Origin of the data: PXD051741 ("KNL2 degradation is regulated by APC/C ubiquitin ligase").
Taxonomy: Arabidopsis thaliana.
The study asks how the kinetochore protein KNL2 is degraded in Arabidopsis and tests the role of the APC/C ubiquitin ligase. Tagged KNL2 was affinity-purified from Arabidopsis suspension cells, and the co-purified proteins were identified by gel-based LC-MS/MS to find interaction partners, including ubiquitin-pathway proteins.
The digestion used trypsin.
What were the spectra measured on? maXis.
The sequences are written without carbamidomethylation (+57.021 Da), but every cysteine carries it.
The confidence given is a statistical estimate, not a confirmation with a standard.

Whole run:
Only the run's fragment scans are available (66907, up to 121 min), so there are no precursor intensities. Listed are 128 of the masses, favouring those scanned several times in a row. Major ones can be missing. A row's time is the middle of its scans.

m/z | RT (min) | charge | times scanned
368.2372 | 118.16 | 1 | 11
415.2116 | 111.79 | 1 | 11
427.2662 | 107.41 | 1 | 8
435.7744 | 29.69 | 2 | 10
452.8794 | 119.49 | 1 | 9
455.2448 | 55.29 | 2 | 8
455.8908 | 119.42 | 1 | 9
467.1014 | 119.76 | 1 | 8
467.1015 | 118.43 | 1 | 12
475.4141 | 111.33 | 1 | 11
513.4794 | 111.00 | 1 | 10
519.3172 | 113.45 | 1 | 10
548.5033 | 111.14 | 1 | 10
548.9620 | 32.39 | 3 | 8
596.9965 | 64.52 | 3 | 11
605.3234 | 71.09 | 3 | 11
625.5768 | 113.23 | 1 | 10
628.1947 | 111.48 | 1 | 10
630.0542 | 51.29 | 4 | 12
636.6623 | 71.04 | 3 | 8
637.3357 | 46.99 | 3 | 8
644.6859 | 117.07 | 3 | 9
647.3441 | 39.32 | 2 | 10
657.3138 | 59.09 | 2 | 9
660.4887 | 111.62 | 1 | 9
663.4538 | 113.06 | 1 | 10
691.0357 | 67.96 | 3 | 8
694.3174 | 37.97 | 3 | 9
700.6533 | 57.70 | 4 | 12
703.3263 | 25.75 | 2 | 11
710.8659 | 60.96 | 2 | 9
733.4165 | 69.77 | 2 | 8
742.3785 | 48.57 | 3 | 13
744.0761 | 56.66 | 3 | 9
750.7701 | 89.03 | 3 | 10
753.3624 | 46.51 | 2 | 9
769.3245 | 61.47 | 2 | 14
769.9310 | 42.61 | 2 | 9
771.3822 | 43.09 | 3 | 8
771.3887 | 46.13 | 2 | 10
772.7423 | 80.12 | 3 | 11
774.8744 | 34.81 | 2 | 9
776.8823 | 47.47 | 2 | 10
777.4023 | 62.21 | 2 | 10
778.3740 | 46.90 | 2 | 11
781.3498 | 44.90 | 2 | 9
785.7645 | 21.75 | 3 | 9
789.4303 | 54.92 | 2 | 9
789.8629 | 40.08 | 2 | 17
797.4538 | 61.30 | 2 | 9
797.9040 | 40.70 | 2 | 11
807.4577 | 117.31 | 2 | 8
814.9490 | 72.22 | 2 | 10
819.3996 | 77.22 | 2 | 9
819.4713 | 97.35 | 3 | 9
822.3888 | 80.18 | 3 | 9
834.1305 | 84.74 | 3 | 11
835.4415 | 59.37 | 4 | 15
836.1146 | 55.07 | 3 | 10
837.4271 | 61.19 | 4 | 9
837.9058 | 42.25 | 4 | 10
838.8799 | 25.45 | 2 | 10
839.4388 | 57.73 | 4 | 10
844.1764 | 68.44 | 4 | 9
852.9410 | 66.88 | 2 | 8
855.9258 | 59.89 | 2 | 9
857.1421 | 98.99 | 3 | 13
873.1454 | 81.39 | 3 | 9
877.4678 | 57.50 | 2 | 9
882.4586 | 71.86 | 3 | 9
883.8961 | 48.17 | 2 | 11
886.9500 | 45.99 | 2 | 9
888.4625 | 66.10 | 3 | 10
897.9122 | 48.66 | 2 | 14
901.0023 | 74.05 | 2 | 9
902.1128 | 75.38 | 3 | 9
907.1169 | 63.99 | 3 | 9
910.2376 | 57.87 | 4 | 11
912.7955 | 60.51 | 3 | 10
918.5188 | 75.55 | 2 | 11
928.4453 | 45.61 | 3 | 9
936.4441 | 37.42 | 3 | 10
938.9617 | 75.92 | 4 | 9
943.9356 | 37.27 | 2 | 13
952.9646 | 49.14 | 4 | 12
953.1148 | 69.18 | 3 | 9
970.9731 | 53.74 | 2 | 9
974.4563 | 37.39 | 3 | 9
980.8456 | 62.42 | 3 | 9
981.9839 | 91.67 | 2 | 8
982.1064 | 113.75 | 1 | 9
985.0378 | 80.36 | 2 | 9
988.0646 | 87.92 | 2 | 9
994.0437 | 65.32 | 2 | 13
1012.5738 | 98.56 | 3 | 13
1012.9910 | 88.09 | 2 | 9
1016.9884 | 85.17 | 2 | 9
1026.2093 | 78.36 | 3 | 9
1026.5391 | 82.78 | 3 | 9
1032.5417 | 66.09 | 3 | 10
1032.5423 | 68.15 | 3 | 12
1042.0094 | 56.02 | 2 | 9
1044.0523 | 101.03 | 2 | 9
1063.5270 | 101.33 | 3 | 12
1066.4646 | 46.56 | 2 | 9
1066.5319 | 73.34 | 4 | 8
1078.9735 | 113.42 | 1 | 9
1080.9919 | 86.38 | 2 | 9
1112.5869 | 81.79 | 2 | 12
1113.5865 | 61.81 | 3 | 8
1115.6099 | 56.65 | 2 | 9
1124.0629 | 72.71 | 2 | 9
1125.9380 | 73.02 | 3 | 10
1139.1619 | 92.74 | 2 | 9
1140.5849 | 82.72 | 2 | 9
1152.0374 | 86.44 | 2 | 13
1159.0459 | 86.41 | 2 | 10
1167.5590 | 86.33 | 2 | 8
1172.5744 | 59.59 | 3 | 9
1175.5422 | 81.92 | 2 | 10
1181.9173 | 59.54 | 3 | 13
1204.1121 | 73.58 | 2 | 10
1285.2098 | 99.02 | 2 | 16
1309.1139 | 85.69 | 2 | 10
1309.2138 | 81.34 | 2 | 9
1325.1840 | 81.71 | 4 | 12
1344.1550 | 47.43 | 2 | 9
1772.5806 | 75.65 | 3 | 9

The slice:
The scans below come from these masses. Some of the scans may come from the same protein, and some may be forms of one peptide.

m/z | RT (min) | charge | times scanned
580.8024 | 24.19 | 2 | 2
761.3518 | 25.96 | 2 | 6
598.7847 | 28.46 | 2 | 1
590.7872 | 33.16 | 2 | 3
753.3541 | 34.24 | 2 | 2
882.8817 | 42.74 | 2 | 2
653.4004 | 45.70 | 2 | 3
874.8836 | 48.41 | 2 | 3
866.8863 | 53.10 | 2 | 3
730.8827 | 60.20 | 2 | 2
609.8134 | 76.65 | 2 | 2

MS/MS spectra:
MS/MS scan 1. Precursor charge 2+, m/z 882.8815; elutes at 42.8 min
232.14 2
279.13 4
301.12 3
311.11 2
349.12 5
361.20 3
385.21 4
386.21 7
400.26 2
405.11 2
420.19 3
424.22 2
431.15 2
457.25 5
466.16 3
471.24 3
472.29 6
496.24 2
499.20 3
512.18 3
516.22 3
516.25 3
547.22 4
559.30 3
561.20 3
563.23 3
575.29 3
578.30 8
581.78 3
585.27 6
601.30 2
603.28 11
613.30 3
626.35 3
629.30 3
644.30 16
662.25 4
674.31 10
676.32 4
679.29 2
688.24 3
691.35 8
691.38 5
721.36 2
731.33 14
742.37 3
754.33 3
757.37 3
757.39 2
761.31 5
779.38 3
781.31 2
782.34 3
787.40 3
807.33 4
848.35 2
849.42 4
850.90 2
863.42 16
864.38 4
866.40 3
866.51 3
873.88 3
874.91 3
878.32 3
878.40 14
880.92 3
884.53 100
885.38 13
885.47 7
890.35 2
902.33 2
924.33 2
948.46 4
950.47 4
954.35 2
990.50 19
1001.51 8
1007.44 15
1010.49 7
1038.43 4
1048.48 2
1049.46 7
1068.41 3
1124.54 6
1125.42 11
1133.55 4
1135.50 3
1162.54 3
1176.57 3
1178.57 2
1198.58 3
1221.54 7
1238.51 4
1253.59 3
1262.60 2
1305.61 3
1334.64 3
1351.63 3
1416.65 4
ID: SNM(ox)YENFGDIGM(ox)NIK
Confidence: fairly confident, 90%
Could also be: none found
Peak annotations: 578.30 = y5, 691.38 = y6, 863.42 = y8, 1010.49 = y9, 1124.54 = y10, 1253.59 = y11, 1416.65 = y12, 782.34 = y13 2+, 349.12 = b3, 512.18 = b4, 902.33 = b7, 873.88 = precursor-H2O 2+

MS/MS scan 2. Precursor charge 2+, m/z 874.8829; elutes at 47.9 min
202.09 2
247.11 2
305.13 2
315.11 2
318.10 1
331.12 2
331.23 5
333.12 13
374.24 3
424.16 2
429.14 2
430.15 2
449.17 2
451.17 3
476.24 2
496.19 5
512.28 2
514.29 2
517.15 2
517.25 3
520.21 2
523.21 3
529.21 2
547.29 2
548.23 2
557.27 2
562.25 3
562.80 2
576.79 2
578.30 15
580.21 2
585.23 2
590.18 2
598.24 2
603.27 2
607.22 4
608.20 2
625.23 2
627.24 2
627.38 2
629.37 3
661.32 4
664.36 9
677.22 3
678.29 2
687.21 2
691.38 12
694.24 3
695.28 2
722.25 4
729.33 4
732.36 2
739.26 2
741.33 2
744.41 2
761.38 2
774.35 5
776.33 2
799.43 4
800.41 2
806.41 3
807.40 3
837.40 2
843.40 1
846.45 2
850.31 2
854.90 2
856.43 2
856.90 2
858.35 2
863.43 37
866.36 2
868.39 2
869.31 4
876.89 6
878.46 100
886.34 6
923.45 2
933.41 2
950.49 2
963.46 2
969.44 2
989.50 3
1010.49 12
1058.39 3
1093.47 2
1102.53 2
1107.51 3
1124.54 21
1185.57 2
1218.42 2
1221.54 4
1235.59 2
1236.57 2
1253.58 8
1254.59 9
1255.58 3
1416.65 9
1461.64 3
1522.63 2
Compared with scan 1, the neutral mass is about 16.00 Da lighter. The peaks in common include that scan's y5, y6, y8, y9, y10, y11 and y12. Shifted by that mass, divided by the ion's charge: that scan's b3 to 333.12, b4 to 496.19, b7 to 886.34, y13 2+ to 774.35.
ID: SNMYENFGDIGM(ox)NIK
Confidence: confident, 99%
Could also be: none found
Peak annotations: 374.24 = y3, 578.30 = y5, 691.38 = y6, 806.41 = y7, 863.43 = y8, 1010.49 = y9, 1124.54 = y10, 1253.58 = y11, 1416.65 = y12, 774.35 = y13 2+, 202.09 = b2, 333.12 = b3, 496.19 = b4, 625.23 = b5, 886.34 = b7, 1058.39 = b9, 799.43 = y8-CH4SO, 1107.51 = y10-NH3, 1235.59 = y11-H2O, 1236.57 = y11-NH3, 315.11 = b3-H2O, 607.22 = b5-H2O, 608.20 = b5-NH3, 722.25 = b6-NH3, 869.31 = b7-NH3, 305.13 = a3, 858.35 = a7, 866.36 = precursor-NH3 2+, 424.16 = int(MYE)

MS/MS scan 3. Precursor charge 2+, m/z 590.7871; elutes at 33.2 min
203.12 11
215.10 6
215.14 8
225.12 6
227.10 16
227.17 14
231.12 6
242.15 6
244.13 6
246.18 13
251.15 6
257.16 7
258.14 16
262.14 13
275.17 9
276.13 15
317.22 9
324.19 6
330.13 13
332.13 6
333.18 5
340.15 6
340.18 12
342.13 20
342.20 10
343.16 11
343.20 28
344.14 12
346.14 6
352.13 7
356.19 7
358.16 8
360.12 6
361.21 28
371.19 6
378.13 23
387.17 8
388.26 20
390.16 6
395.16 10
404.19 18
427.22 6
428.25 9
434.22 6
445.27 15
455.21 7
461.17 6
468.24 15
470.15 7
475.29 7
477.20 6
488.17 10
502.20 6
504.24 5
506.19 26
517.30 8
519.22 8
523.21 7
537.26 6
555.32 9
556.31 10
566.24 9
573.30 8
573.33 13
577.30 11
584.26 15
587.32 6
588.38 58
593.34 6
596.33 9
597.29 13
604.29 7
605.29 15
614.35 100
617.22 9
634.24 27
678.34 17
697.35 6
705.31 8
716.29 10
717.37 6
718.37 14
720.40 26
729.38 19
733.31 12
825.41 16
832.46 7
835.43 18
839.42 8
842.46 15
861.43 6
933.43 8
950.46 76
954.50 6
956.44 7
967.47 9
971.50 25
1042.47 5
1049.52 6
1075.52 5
ID: MVDDFQQVAK
Confidence: confident, 99%
Could also be: none found
Peak annotations: 317.22 = y3, 445.27 = y4, 573.33 = y5, 720.40 = y6, 835.43 = y7, 950.46 = y8, 1049.52 = y9, 231.12 = b2, 346.14 = b3, 461.17 = b4, 428.25 = y4-NH3, 556.31 = y5-NH3, 933.43 = y8-NH3, 203.12 = a2

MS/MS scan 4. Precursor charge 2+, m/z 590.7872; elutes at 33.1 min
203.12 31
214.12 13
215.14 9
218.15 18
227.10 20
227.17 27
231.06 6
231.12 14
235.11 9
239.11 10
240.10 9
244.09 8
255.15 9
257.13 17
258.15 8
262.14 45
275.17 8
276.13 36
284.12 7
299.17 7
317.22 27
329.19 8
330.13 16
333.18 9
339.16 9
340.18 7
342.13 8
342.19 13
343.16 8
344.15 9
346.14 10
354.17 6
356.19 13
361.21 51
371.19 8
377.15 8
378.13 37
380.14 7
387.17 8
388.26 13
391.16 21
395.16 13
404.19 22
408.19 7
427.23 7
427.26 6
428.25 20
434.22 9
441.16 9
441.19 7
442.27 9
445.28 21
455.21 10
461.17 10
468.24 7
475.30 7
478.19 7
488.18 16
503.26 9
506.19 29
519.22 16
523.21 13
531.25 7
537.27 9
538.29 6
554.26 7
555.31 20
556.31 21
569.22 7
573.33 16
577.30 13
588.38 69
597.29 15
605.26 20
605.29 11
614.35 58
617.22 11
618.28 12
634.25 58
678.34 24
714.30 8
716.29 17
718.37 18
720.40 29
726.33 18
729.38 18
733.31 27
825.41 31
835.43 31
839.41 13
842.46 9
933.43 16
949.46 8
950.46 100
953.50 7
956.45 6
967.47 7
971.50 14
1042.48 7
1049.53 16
The same precursor as scan 3 and at about the same time. Shared peaks include that scan's b4, y3, y4, y5, y6, y7, y8 and y9.
ID: MVDDFQQVAK
Confidence: confident, 99%
Could also be: none found
Peak annotations: 218.15 = y2, 317.22 = y3, 445.28 = y4, 573.33 = y5, 720.40 = y6, 835.43 = y7, 950.46 = y8, 1049.53 = y9, 231.12 = b2, 346.14 = b3, 461.17 = b4, 428.25 = y4-NH3, 556.31 = y5-NH3, 933.43 = y8-NH3, 203.12 = a2, 299.17 = int(QVA), 330.13 = int(VDD), 356.19 = int(QQV), 378.13 = int(DDF), 391.16 = int(DFQ), 404.19 = int(FQQ), 427.23 = int(QQVA), 503.26 = int(FQQV), 506.19 = int(DDFQ), 519.22 = int(DFQQ)

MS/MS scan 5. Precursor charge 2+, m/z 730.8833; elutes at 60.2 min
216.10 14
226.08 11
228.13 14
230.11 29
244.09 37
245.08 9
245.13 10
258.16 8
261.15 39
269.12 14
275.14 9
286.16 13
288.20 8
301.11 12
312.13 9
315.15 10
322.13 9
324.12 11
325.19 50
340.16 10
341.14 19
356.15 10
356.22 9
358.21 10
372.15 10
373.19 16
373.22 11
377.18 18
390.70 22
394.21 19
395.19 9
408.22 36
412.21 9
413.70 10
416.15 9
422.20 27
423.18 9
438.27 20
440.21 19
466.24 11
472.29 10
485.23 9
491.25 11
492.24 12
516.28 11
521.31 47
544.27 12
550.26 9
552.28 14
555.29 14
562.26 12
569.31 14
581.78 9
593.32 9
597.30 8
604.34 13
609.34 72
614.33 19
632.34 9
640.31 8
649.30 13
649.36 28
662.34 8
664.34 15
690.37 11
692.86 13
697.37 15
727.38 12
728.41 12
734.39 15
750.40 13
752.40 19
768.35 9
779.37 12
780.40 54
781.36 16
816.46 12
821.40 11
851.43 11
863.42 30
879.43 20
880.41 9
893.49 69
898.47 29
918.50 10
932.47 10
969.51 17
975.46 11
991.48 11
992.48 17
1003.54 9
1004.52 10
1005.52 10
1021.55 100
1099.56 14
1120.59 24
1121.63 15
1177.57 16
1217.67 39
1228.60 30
ID: ENPVQLMQLFNK
Confidence: confident, 99%
Could also be: none found
Peak annotations: 261.15 = y2, 408.22 = y3, 521.31 = y4, 649.36 = y5, 780.40 = y6, 390.70 = y6 2+, 893.49 = y7, 1021.55 = y8, 1217.67 = y10, 609.34 = y10 2+, 244.09 = b2, 341.14 = b3, 440.21 = b4, 632.34 = y5-NH3, 1004.52 = y8-NH3, 226.08 = b2-H2O, 324.12 = b3-NH3, 422.20 = b4-H2O, 423.18 = b4-NH3, 550.26 = b5-H2O, 664.34 = b6-NH3, 216.10 = a2, 325.19 = int(PVQ), 373.19 = int(QLM), 438.27 = int(PVQL), 569.31 = int(PVQLM), 697.37 = int(PVQLMQ), 1005.52 = y8-NH3 iso1

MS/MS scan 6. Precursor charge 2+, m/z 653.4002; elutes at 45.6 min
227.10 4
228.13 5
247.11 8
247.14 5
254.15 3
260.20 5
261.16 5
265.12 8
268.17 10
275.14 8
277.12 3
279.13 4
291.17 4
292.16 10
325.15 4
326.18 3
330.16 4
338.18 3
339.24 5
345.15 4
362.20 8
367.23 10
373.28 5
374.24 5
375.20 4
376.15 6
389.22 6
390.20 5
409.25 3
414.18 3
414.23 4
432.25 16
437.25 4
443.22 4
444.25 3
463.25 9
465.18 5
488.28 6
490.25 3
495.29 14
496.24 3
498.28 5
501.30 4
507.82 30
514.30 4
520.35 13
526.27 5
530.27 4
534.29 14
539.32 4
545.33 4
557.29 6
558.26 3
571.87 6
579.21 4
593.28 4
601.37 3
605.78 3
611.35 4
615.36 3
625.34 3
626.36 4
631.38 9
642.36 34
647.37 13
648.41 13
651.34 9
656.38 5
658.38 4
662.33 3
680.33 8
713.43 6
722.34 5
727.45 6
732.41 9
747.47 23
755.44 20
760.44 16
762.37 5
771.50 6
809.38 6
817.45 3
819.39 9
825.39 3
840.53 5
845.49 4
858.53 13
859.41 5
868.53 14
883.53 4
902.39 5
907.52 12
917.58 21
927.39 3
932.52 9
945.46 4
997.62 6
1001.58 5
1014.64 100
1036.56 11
ID: YKPGLVQFLLK
Confidence: confident, 99%
Could also be: none found
Peak annotations: 260.20 = y2, 373.28 = y3, 520.35 = y4, 648.41 = y5, 747.47 = y6, 374.24 = y6 2+, 917.58 = y8, 1014.64 = y9, 507.82 = y9 2+, 571.87 = y10 2+, 292.16 = b2, 389.22 = b3, 631.38 = y5-NH3, 997.62 = y9-NH3, 275.14 = b2-NH3, 268.17 = int(PGL), 367.23 = int(PGLV), 375.20 = int(VQF), 488.28 = int(LVQF), 495.29 = int(PGLVQ), 642.36 = int(PGLVQF)

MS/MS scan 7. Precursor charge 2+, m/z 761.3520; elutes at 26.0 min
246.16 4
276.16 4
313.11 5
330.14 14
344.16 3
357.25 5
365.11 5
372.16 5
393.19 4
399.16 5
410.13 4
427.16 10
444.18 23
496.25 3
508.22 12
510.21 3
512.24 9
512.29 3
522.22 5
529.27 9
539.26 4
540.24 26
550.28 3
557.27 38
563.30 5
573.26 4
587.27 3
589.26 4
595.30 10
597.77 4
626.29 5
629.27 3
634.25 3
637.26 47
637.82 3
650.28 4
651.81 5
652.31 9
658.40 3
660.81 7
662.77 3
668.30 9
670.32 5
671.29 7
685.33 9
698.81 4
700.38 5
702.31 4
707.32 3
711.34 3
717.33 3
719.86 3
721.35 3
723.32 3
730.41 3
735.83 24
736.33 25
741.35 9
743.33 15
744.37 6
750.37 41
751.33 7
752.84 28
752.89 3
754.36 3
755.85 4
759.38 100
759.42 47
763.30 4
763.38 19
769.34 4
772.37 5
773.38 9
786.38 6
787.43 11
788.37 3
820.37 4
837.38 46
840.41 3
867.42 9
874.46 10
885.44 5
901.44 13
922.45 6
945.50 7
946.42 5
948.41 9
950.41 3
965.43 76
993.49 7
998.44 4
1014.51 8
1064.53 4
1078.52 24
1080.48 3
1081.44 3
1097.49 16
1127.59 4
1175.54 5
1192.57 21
ID: SNQNIQTVEDM(ox)AR
Confidence: confident, 99%
Could also be: none found
Peak annotations: 246.16 = y2, 393.19 = y3, 508.22 = y4, 637.26 = y5, 736.33 = y6, 837.38 = y7, 965.43 = y8, 1078.52 = y9, 1192.57 = y10, 660.81 = y11 2+, 330.14 = b3, 444.18 = b4, 557.27 = b5, 685.33 = b6, 786.38 = b7, 885.44 = b8, 573.26 = y5-CH4SO, 773.38 = y7-CH4SO, 948.41 = y8-NH3, 1175.54 = y10-NH3, 651.81 = y11-H2O 2+, 652.31 = y11-NH3 2+, 313.11 = b3-NH3, 427.16 = b4-NH3, 539.26 = b5-H2O, 540.24 = b5-NH3, 668.30 = b6-NH3, 769.34 = b7-NH3, 867.42 = b8-H2O, 529.27 = a5, 752.84 = precursor-NH3 2+

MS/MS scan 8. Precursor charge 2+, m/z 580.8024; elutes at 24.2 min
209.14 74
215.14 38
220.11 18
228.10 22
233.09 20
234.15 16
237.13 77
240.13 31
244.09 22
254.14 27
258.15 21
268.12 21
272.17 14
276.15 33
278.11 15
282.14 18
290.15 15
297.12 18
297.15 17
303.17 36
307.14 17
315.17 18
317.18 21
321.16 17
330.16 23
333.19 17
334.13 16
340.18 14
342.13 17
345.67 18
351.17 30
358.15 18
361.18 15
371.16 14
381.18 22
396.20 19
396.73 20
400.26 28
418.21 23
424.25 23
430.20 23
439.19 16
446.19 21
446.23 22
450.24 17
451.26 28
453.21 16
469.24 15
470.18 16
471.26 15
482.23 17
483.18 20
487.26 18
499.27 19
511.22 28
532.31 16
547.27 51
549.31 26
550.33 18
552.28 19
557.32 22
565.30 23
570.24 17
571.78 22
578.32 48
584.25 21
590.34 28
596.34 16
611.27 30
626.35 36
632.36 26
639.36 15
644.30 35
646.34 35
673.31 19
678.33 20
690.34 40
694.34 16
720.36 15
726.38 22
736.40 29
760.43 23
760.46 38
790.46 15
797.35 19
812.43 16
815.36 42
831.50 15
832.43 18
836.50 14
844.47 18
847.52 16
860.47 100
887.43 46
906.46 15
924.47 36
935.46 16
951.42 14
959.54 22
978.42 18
ID: HVTLVTEM(ox)SK
Confidence: fairly confident, 90%
Could also be: none found
Peak annotations: 234.15 = y2, 381.18 = y3, 611.27 = y5, 924.47 = y8, 237.13 = b2, 451.26 = b4, 550.33 = b5, 446.23 = y4-CH4SO, 547.27 = y5-CH4SO, 646.34 = y6-CH4SO, 860.47 = y8-CH4SO, 906.46 = y8-H2O, 959.54 = y9-CH4SO, 317.18 = b6-H2O 2+, 209.14 = a2

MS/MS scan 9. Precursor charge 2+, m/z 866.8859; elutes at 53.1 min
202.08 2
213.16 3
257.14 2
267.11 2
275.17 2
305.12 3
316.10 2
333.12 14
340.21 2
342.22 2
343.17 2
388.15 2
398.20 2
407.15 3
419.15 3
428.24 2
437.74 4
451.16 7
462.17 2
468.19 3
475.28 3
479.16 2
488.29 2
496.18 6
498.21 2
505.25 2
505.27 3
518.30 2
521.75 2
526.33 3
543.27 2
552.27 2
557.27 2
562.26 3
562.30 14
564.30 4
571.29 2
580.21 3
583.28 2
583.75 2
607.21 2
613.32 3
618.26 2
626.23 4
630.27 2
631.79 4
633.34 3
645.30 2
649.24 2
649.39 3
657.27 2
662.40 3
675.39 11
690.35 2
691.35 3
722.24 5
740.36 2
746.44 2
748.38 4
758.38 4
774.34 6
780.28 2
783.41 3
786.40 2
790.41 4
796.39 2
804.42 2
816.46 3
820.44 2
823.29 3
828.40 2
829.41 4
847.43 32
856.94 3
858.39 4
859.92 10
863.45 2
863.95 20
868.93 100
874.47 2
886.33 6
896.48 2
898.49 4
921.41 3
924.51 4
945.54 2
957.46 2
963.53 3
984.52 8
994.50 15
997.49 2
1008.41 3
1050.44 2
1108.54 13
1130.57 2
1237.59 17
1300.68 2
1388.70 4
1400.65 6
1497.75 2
Relative to scan 2, this peptide measures about 15.99 Da lighter. Recurring here: scan 2's b3, b4 and b7. Shifted by that mass: scan 2's y5 to 562.30, y6 to 675.39, y7 to 790.41, y8 to 847.43, y9 to 994.50.
ID: SNMYENFGDIGMNIK
Confidence: confident, 99%
Could also be: none found
Peak annotations: 505.27 = y4, 562.30 = y5, 675.39 = y6, 790.41 = y7, 847.43 = y8, 994.50 = y9, 1108.54 = y10, 1237.59 = y11, 1400.65 = y12, 333.12 = b3, 496.18 = b4, 886.33 = b7, 829.41 = y8-H2O, 316.10 = b3-NH3, 479.16 = b4-NH3, 607.21 = b5-H2O, 722.24 = b6-NH3, 305.12 = a3, 468.19 = a4, 407.15 = int(YEN)

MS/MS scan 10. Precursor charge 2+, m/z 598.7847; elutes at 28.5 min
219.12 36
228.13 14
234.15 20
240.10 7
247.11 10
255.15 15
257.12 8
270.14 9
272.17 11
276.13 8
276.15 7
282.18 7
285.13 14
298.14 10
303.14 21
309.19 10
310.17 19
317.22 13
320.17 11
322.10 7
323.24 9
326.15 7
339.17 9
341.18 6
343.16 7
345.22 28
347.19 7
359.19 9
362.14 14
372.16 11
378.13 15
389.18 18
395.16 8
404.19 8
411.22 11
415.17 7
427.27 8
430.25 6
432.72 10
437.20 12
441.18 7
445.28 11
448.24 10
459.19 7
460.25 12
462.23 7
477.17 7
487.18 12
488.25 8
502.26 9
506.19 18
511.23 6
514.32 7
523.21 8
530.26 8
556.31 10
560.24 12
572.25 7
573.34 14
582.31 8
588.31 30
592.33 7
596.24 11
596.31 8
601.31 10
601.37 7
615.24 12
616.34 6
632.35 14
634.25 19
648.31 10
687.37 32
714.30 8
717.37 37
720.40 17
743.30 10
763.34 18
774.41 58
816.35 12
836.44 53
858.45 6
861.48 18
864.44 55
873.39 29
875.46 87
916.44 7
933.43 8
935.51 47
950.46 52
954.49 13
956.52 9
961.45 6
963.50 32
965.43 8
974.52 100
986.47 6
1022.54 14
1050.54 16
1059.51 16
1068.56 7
Relative to scan 4, the neutral mass is about 16.00 Da heavier. The peaks in common include that scan's y3, y4, y5, y6 and y8. Moved by the same mass: that scan's b2 to 247.11, b3 to 362.14, b4 to 477.17.
ID: M(ox)VDDFQQVAK
Confidence: fairly confident, 90%
Could also be: none found
Peak annotations: 317.22 = y3, 445.28 = y4, 573.34 = y5, 720.40 = y6, 950.46 = y8, 247.11 = b2, 362.14 = b3, 477.17 = b4, 427.27 = y4-H2O, 556.31 = y5-NH3, 933.43 = y8-NH3, 298.14 = b3-CH4SO, 560.24 = b5-CH4SO, 816.35 = b7-CH4SO, 219.12 = a2

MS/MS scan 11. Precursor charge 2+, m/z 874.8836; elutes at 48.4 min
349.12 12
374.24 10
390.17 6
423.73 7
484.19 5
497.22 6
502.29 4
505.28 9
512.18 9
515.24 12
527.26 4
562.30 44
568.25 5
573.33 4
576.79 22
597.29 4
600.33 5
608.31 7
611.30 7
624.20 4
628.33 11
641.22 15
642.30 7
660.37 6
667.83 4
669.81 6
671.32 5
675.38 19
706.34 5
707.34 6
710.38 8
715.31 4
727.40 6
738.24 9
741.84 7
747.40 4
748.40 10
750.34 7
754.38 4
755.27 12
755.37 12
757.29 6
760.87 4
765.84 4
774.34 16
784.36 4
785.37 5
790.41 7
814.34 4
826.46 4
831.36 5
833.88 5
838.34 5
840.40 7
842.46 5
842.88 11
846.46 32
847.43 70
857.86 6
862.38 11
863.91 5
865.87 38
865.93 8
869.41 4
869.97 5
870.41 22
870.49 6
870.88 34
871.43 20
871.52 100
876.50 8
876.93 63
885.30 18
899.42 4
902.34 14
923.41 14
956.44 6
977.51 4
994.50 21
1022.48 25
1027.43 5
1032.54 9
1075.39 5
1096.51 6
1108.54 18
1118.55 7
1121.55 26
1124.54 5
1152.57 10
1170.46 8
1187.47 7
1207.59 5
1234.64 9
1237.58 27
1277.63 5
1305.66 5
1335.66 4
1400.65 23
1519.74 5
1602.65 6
Compared with scan 1, this peptide measures about 16.00 Da lighter. Recurring here: scan 1's b3, b4 and b7. Shifted by that mass: that scan's y5 to 562.30, y6 to 675.38, y8 to 847.43, y9 to 994.50, y10 to 1108.54.
ID: SNM(ox)YENFGDIGMNIK
Confidence: confident, 99%
Could also be: none found
Peak annotations: 374.24 = y3, 505.28 = y4, 562.30 = y5, 675.38 = y6, 790.41 = y7, 847.43 = y8, 994.50 = y9, 1108.54 = y10, 1237.58 = y11, 1400.65 = y12, 774.34 = y13 2+, 831.36 = y14 2+, 349.12 = b3, 512.18 = b4, 641.22 = b5, 755.27 = b6, 902.34 = b7, 1187.47 = b10, 1602.65 = b14, 765.84 = y13-NH3 2+, 624.20 = b5-NH3, 738.24 = b6-NH3, 838.34 = b7-CH4SO, 885.30 = b7-NH3, 842.88 = precursor-CH4SO 2+, 865.87 = precursor-H2O 2+

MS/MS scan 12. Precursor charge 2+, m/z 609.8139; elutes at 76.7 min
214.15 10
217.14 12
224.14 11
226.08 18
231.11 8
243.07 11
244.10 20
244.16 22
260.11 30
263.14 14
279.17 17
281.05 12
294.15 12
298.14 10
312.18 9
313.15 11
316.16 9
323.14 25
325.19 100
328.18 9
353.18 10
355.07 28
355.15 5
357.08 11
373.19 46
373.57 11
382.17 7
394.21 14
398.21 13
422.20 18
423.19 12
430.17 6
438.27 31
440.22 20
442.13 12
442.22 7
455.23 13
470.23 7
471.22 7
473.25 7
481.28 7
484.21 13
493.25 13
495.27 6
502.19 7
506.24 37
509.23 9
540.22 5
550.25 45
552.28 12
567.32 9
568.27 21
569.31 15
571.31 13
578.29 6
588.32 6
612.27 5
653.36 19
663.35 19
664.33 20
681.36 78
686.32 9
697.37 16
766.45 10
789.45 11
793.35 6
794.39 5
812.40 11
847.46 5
Relative to scan 5, this peptide measures about 242.14 Da lighter. Shared peaks include that scan's b2 and b4. Moved by the same mass: scan 5's y4 to 279.17 (y2 here).
ID: ENPVQLMQLF
Confidence: confident, 99%
Could also be: none found
Peak annotations: 279.17 = y2, 244.10 = b2, 440.22 = b4, 568.27 = b5, 681.36 = b6, 812.40 = b7, 226.08 = b2-H2O, 323.14 = b3-H2O, 422.20 = b4-H2O, 423.19 = b4-NH3, 550.25 = b5-H2O, 663.35 = b6-H2O, 664.33 = b6-NH3, 794.39 = b7-H2O, 313.15 = a3, 653.36 = a6, 325.19 = int(PVQ), 373.19 = int(QLM), 438.27 = int(PVQL), 569.31 = int(PVQLM), 697.37 = int(PVQLMQ)

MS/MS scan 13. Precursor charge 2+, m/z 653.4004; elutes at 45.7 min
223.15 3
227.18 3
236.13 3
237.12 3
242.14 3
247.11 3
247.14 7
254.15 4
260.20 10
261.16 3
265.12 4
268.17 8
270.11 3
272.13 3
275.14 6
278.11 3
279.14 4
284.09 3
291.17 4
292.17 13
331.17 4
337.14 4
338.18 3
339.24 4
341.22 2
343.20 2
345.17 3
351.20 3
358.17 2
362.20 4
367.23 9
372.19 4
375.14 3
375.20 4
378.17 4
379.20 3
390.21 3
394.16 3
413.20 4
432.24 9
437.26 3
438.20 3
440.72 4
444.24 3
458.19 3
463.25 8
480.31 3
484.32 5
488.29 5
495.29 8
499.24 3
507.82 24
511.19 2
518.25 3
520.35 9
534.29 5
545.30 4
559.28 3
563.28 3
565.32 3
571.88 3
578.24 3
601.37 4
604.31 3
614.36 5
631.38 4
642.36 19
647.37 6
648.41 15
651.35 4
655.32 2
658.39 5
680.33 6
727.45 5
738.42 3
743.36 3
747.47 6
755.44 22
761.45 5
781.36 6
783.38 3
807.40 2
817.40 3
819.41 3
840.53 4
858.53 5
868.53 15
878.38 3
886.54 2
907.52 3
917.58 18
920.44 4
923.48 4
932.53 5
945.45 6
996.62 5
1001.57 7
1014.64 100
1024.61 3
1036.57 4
Same precursor as scan 6 and at about the same time. Shared peaks include scan 6's y2, y4, y5, y6, y8, y9, y9 2+ and y10 2+.
ID: YKPGLVQFLLK
Confidence: confident, 99%
Could also be: none found
Peak annotations: 260.20 = y2, 520.35 = y4, 648.41 = y5, 747.47 = y6, 917.58 = y8, 1014.64 = y9, 507.82 = y9 2+, 571.88 = y10 2+, 292.17 = b2, 658.39 = b6, 631.38 = y5-NH3, 275.14 = b2-NH3, 372.19 = b3-NH3, 268.17 = int(PGL), 367.23 = int(PGLV), 375.20 = int(VQF), 488.29 = int(LVQF), 495.29 = int(PGLVQ), 642.36 = int(PGLVQF)

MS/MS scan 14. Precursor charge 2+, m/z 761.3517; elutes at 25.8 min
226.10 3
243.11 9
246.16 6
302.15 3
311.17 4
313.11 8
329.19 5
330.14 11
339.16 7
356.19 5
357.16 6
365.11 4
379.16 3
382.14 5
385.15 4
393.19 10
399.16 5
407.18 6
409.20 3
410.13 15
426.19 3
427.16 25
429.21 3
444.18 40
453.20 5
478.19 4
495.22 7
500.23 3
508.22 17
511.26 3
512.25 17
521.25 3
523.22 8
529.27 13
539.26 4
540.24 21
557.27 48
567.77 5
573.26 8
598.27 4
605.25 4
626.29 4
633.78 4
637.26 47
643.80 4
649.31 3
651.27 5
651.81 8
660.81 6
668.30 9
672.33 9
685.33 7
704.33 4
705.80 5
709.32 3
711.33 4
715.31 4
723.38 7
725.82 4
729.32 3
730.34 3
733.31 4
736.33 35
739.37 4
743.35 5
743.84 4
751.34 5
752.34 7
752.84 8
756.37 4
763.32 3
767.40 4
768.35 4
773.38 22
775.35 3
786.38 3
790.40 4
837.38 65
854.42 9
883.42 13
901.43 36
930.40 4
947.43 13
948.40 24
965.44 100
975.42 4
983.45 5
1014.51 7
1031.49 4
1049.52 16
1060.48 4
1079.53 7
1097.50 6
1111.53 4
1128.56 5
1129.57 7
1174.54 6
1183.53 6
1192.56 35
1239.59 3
The same precursor as scan 7 and at about the same time. Shared peaks include that scan's y3, y4, y5, y6, y7, y8, y10 and y11 2+.
ID: SNQNIQTVEDM(ox)AR
Confidence: confident, 99%
Could also be: none found
Peak annotations: 246.16 = y2, 393.19 = y3, 508.22 = y4, 637.26 = y5, 736.33 = y6, 837.38 = y7, 965.44 = y8, 1192.56 = y10, 660.81 = y11 2+, 330.14 = b3, 444.18 = b4, 557.27 = b5, 685.33 = b6, 786.38 = b7, 329.19 = y3-CH4SO, 573.26 = y5-CH4SO, 672.33 = y6-CH4SO, 773.38 = y7-CH4SO, 901.43 = y8-CH4SO, 947.43 = y8-H2O, 948.40 = y8-NH3, 1014.51 = y9-CH4SO, 1128.56 = y10-CH4SO, 651.81 = y11-H2O 2+, 709.32 = y12-NH3 2+, 313.11 = b3-NH3, 427.16 = b4-NH3, 539.26 = b5-H2O, 540.24 = b5-NH3, 668.30 = b6-NH3, 529.27 = a5, 752.34 = precursor-H2O 2+, 752.84 = precursor-NH3 2+, 243.11 = int(NQ), 356.19 = int(QNI), 1129.57 = y10-CH4SO iso1

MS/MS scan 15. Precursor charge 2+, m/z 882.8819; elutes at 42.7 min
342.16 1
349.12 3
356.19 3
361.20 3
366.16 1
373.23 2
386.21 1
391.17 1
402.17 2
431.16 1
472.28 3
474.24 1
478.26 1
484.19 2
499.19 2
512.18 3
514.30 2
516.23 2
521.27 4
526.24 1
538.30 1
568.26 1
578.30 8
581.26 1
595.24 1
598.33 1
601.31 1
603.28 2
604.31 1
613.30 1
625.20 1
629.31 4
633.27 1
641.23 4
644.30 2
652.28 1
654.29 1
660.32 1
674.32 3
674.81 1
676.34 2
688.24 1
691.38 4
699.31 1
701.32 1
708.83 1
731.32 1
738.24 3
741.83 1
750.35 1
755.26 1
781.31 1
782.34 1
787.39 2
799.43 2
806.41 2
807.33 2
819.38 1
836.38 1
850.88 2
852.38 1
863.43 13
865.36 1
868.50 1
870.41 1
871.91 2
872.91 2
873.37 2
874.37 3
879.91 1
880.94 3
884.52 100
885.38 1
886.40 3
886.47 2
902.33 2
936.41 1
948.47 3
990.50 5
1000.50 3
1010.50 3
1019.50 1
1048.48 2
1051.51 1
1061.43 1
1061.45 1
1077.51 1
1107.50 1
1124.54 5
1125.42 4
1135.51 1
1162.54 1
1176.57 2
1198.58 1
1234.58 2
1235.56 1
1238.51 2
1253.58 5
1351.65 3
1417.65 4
The same precursor as scan 1 and at about the same time. Shared peaks include scan 1's b7, y5, y6, y8, y9, y10, y11 and y13 2+.
ID: SNM(ox)YENFGDIGM(ox)NIK
Confidence: confident, 99%
Could also be: none found
Peak annotations: 521.27 = y4, 578.30 = y5, 691.38 = y6, 806.41 = y7, 863.43 = y8, 1010.50 = y9, 1124.54 = y10, 1253.58 = y11, 708.83 = y12 2+, 782.34 = y13 2+, 349.12 = b3, 512.18 = b4, 641.23 = b5, 755.26 = b6, 902.33 = b7, 514.30 = y5-CH4SO, 799.43 = y8-CH4SO, 1235.56 = y11-H2O, 750.35 = y13-CH4SO 2+, 738.24 = b6-NH3, 484.19 = a4, 850.88 = precursor-CH4SO 2+, 874.37 = precursor-NH3 2+

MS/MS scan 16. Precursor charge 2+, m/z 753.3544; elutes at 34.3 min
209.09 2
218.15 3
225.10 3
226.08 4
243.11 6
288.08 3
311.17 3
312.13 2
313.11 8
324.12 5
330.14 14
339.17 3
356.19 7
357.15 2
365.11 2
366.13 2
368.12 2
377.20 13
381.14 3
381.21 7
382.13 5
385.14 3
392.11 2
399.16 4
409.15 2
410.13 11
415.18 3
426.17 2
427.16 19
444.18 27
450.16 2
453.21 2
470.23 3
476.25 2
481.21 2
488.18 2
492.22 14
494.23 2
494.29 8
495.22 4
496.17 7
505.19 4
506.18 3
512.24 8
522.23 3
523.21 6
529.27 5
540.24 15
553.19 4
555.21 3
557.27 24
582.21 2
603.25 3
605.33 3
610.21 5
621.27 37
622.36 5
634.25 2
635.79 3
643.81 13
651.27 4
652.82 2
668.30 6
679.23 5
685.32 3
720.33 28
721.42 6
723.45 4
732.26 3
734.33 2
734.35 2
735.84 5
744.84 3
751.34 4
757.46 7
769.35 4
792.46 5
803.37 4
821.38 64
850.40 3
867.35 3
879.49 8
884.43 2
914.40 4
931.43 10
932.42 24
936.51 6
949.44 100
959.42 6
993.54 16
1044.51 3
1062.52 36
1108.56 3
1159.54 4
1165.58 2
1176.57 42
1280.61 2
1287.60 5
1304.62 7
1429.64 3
Compared with scan 14, the neutral mass is about 15.99 Da lighter. Shared peaks include scan 14's b3, b4, b5 and b6. Moved by the same mass: that scan's y3 to 377.20, y4 to 492.22, y5 to 621.27, y6 to 720.33, y7 to 821.38.
ID: SNQNIQTVEDMAR
Confidence: confident, 99%
Could also be: none found
Peak annotations: 377.20 = y3, 492.22 = y4, 621.27 = y5, 720.33 = y6, 821.38 = y7, 949.44 = y8, 1062.52 = y9, 1176.57 = y10, 1304.62 = y11, 652.82 = y11 2+, 330.14 = b3, 444.18 = b4, 557.27 = b5, 685.32 = b6, 603.25 = y5-H2O, 803.37 = y7-H2O, 931.43 = y8-H2O, 932.42 = y8-NH3, 1044.51 = y9-H2O, 1159.54 = y10-NH3, 1287.60 = y11-NH3, 643.81 = y11-H2O 2+, 312.13 = b3-H2O, 313.11 = b3-NH3, 426.17 = b4-H2O, 427.16 = b4-NH3, 540.24 = b5-NH3, 668.30 = b6-NH3, 769.35 = b7-NH3, 529.27 = a5, 744.84 = precursor-NH3 2+, 243.11 = int(NQ), 356.19 = int(QNI), 357.15 = int(NQN), 470.23 = int(NQNI)
Probably co-isolated: EPDGDGGSAVQLYAK [z=2] - 218.15 = y2, 381.21 = y3, 494.29 = y4, 622.36 = y5, 721.42 = y6, 792.46 = y7, 879.49 = y8, 936.51 = y9, 993.54 = y10, 1108.56 = y11, 1165.58 = y12, 1280.61 = y13

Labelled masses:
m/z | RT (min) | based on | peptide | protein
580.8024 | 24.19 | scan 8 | HVTLVTEM(ox)SK | VPS45
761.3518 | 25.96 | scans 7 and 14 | SNQNIQTVEDM(ox)AR | VPS45
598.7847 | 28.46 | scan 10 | M(ox)VDDFQQVAK | VPS45
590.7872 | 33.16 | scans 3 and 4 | MVDDFQQVAK | VPS45
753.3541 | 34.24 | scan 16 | SNQNIQTVEDMAR | VPS45
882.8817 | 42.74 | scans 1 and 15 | SNM(ox)YENFGDIGM(ox)NIK | VPS45
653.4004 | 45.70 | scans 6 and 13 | YKPGLVQFLLK | VPS45
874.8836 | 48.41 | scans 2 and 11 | SNM(ox)YENFGDIGMNIK | VPS45
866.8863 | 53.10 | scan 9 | SNMYENFGDIGMNIK | VPS45
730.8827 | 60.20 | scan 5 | ENPVQLMQLFNK | VPS45
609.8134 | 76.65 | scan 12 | ENPVQLMQLF | VPS45

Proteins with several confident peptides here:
- Scans 1, 2, 3, 4, 5, 6, 7, 8, 9, 10, 11, 12, 13, 14, 15 and 16: 7 peptides of Vacuolar protein sorting-associated protein 45 homolog (VPS45, O49048). These scans cover residues 284-298, 300-322, 340-349, 407-418 and 426-436 of its 569 residues.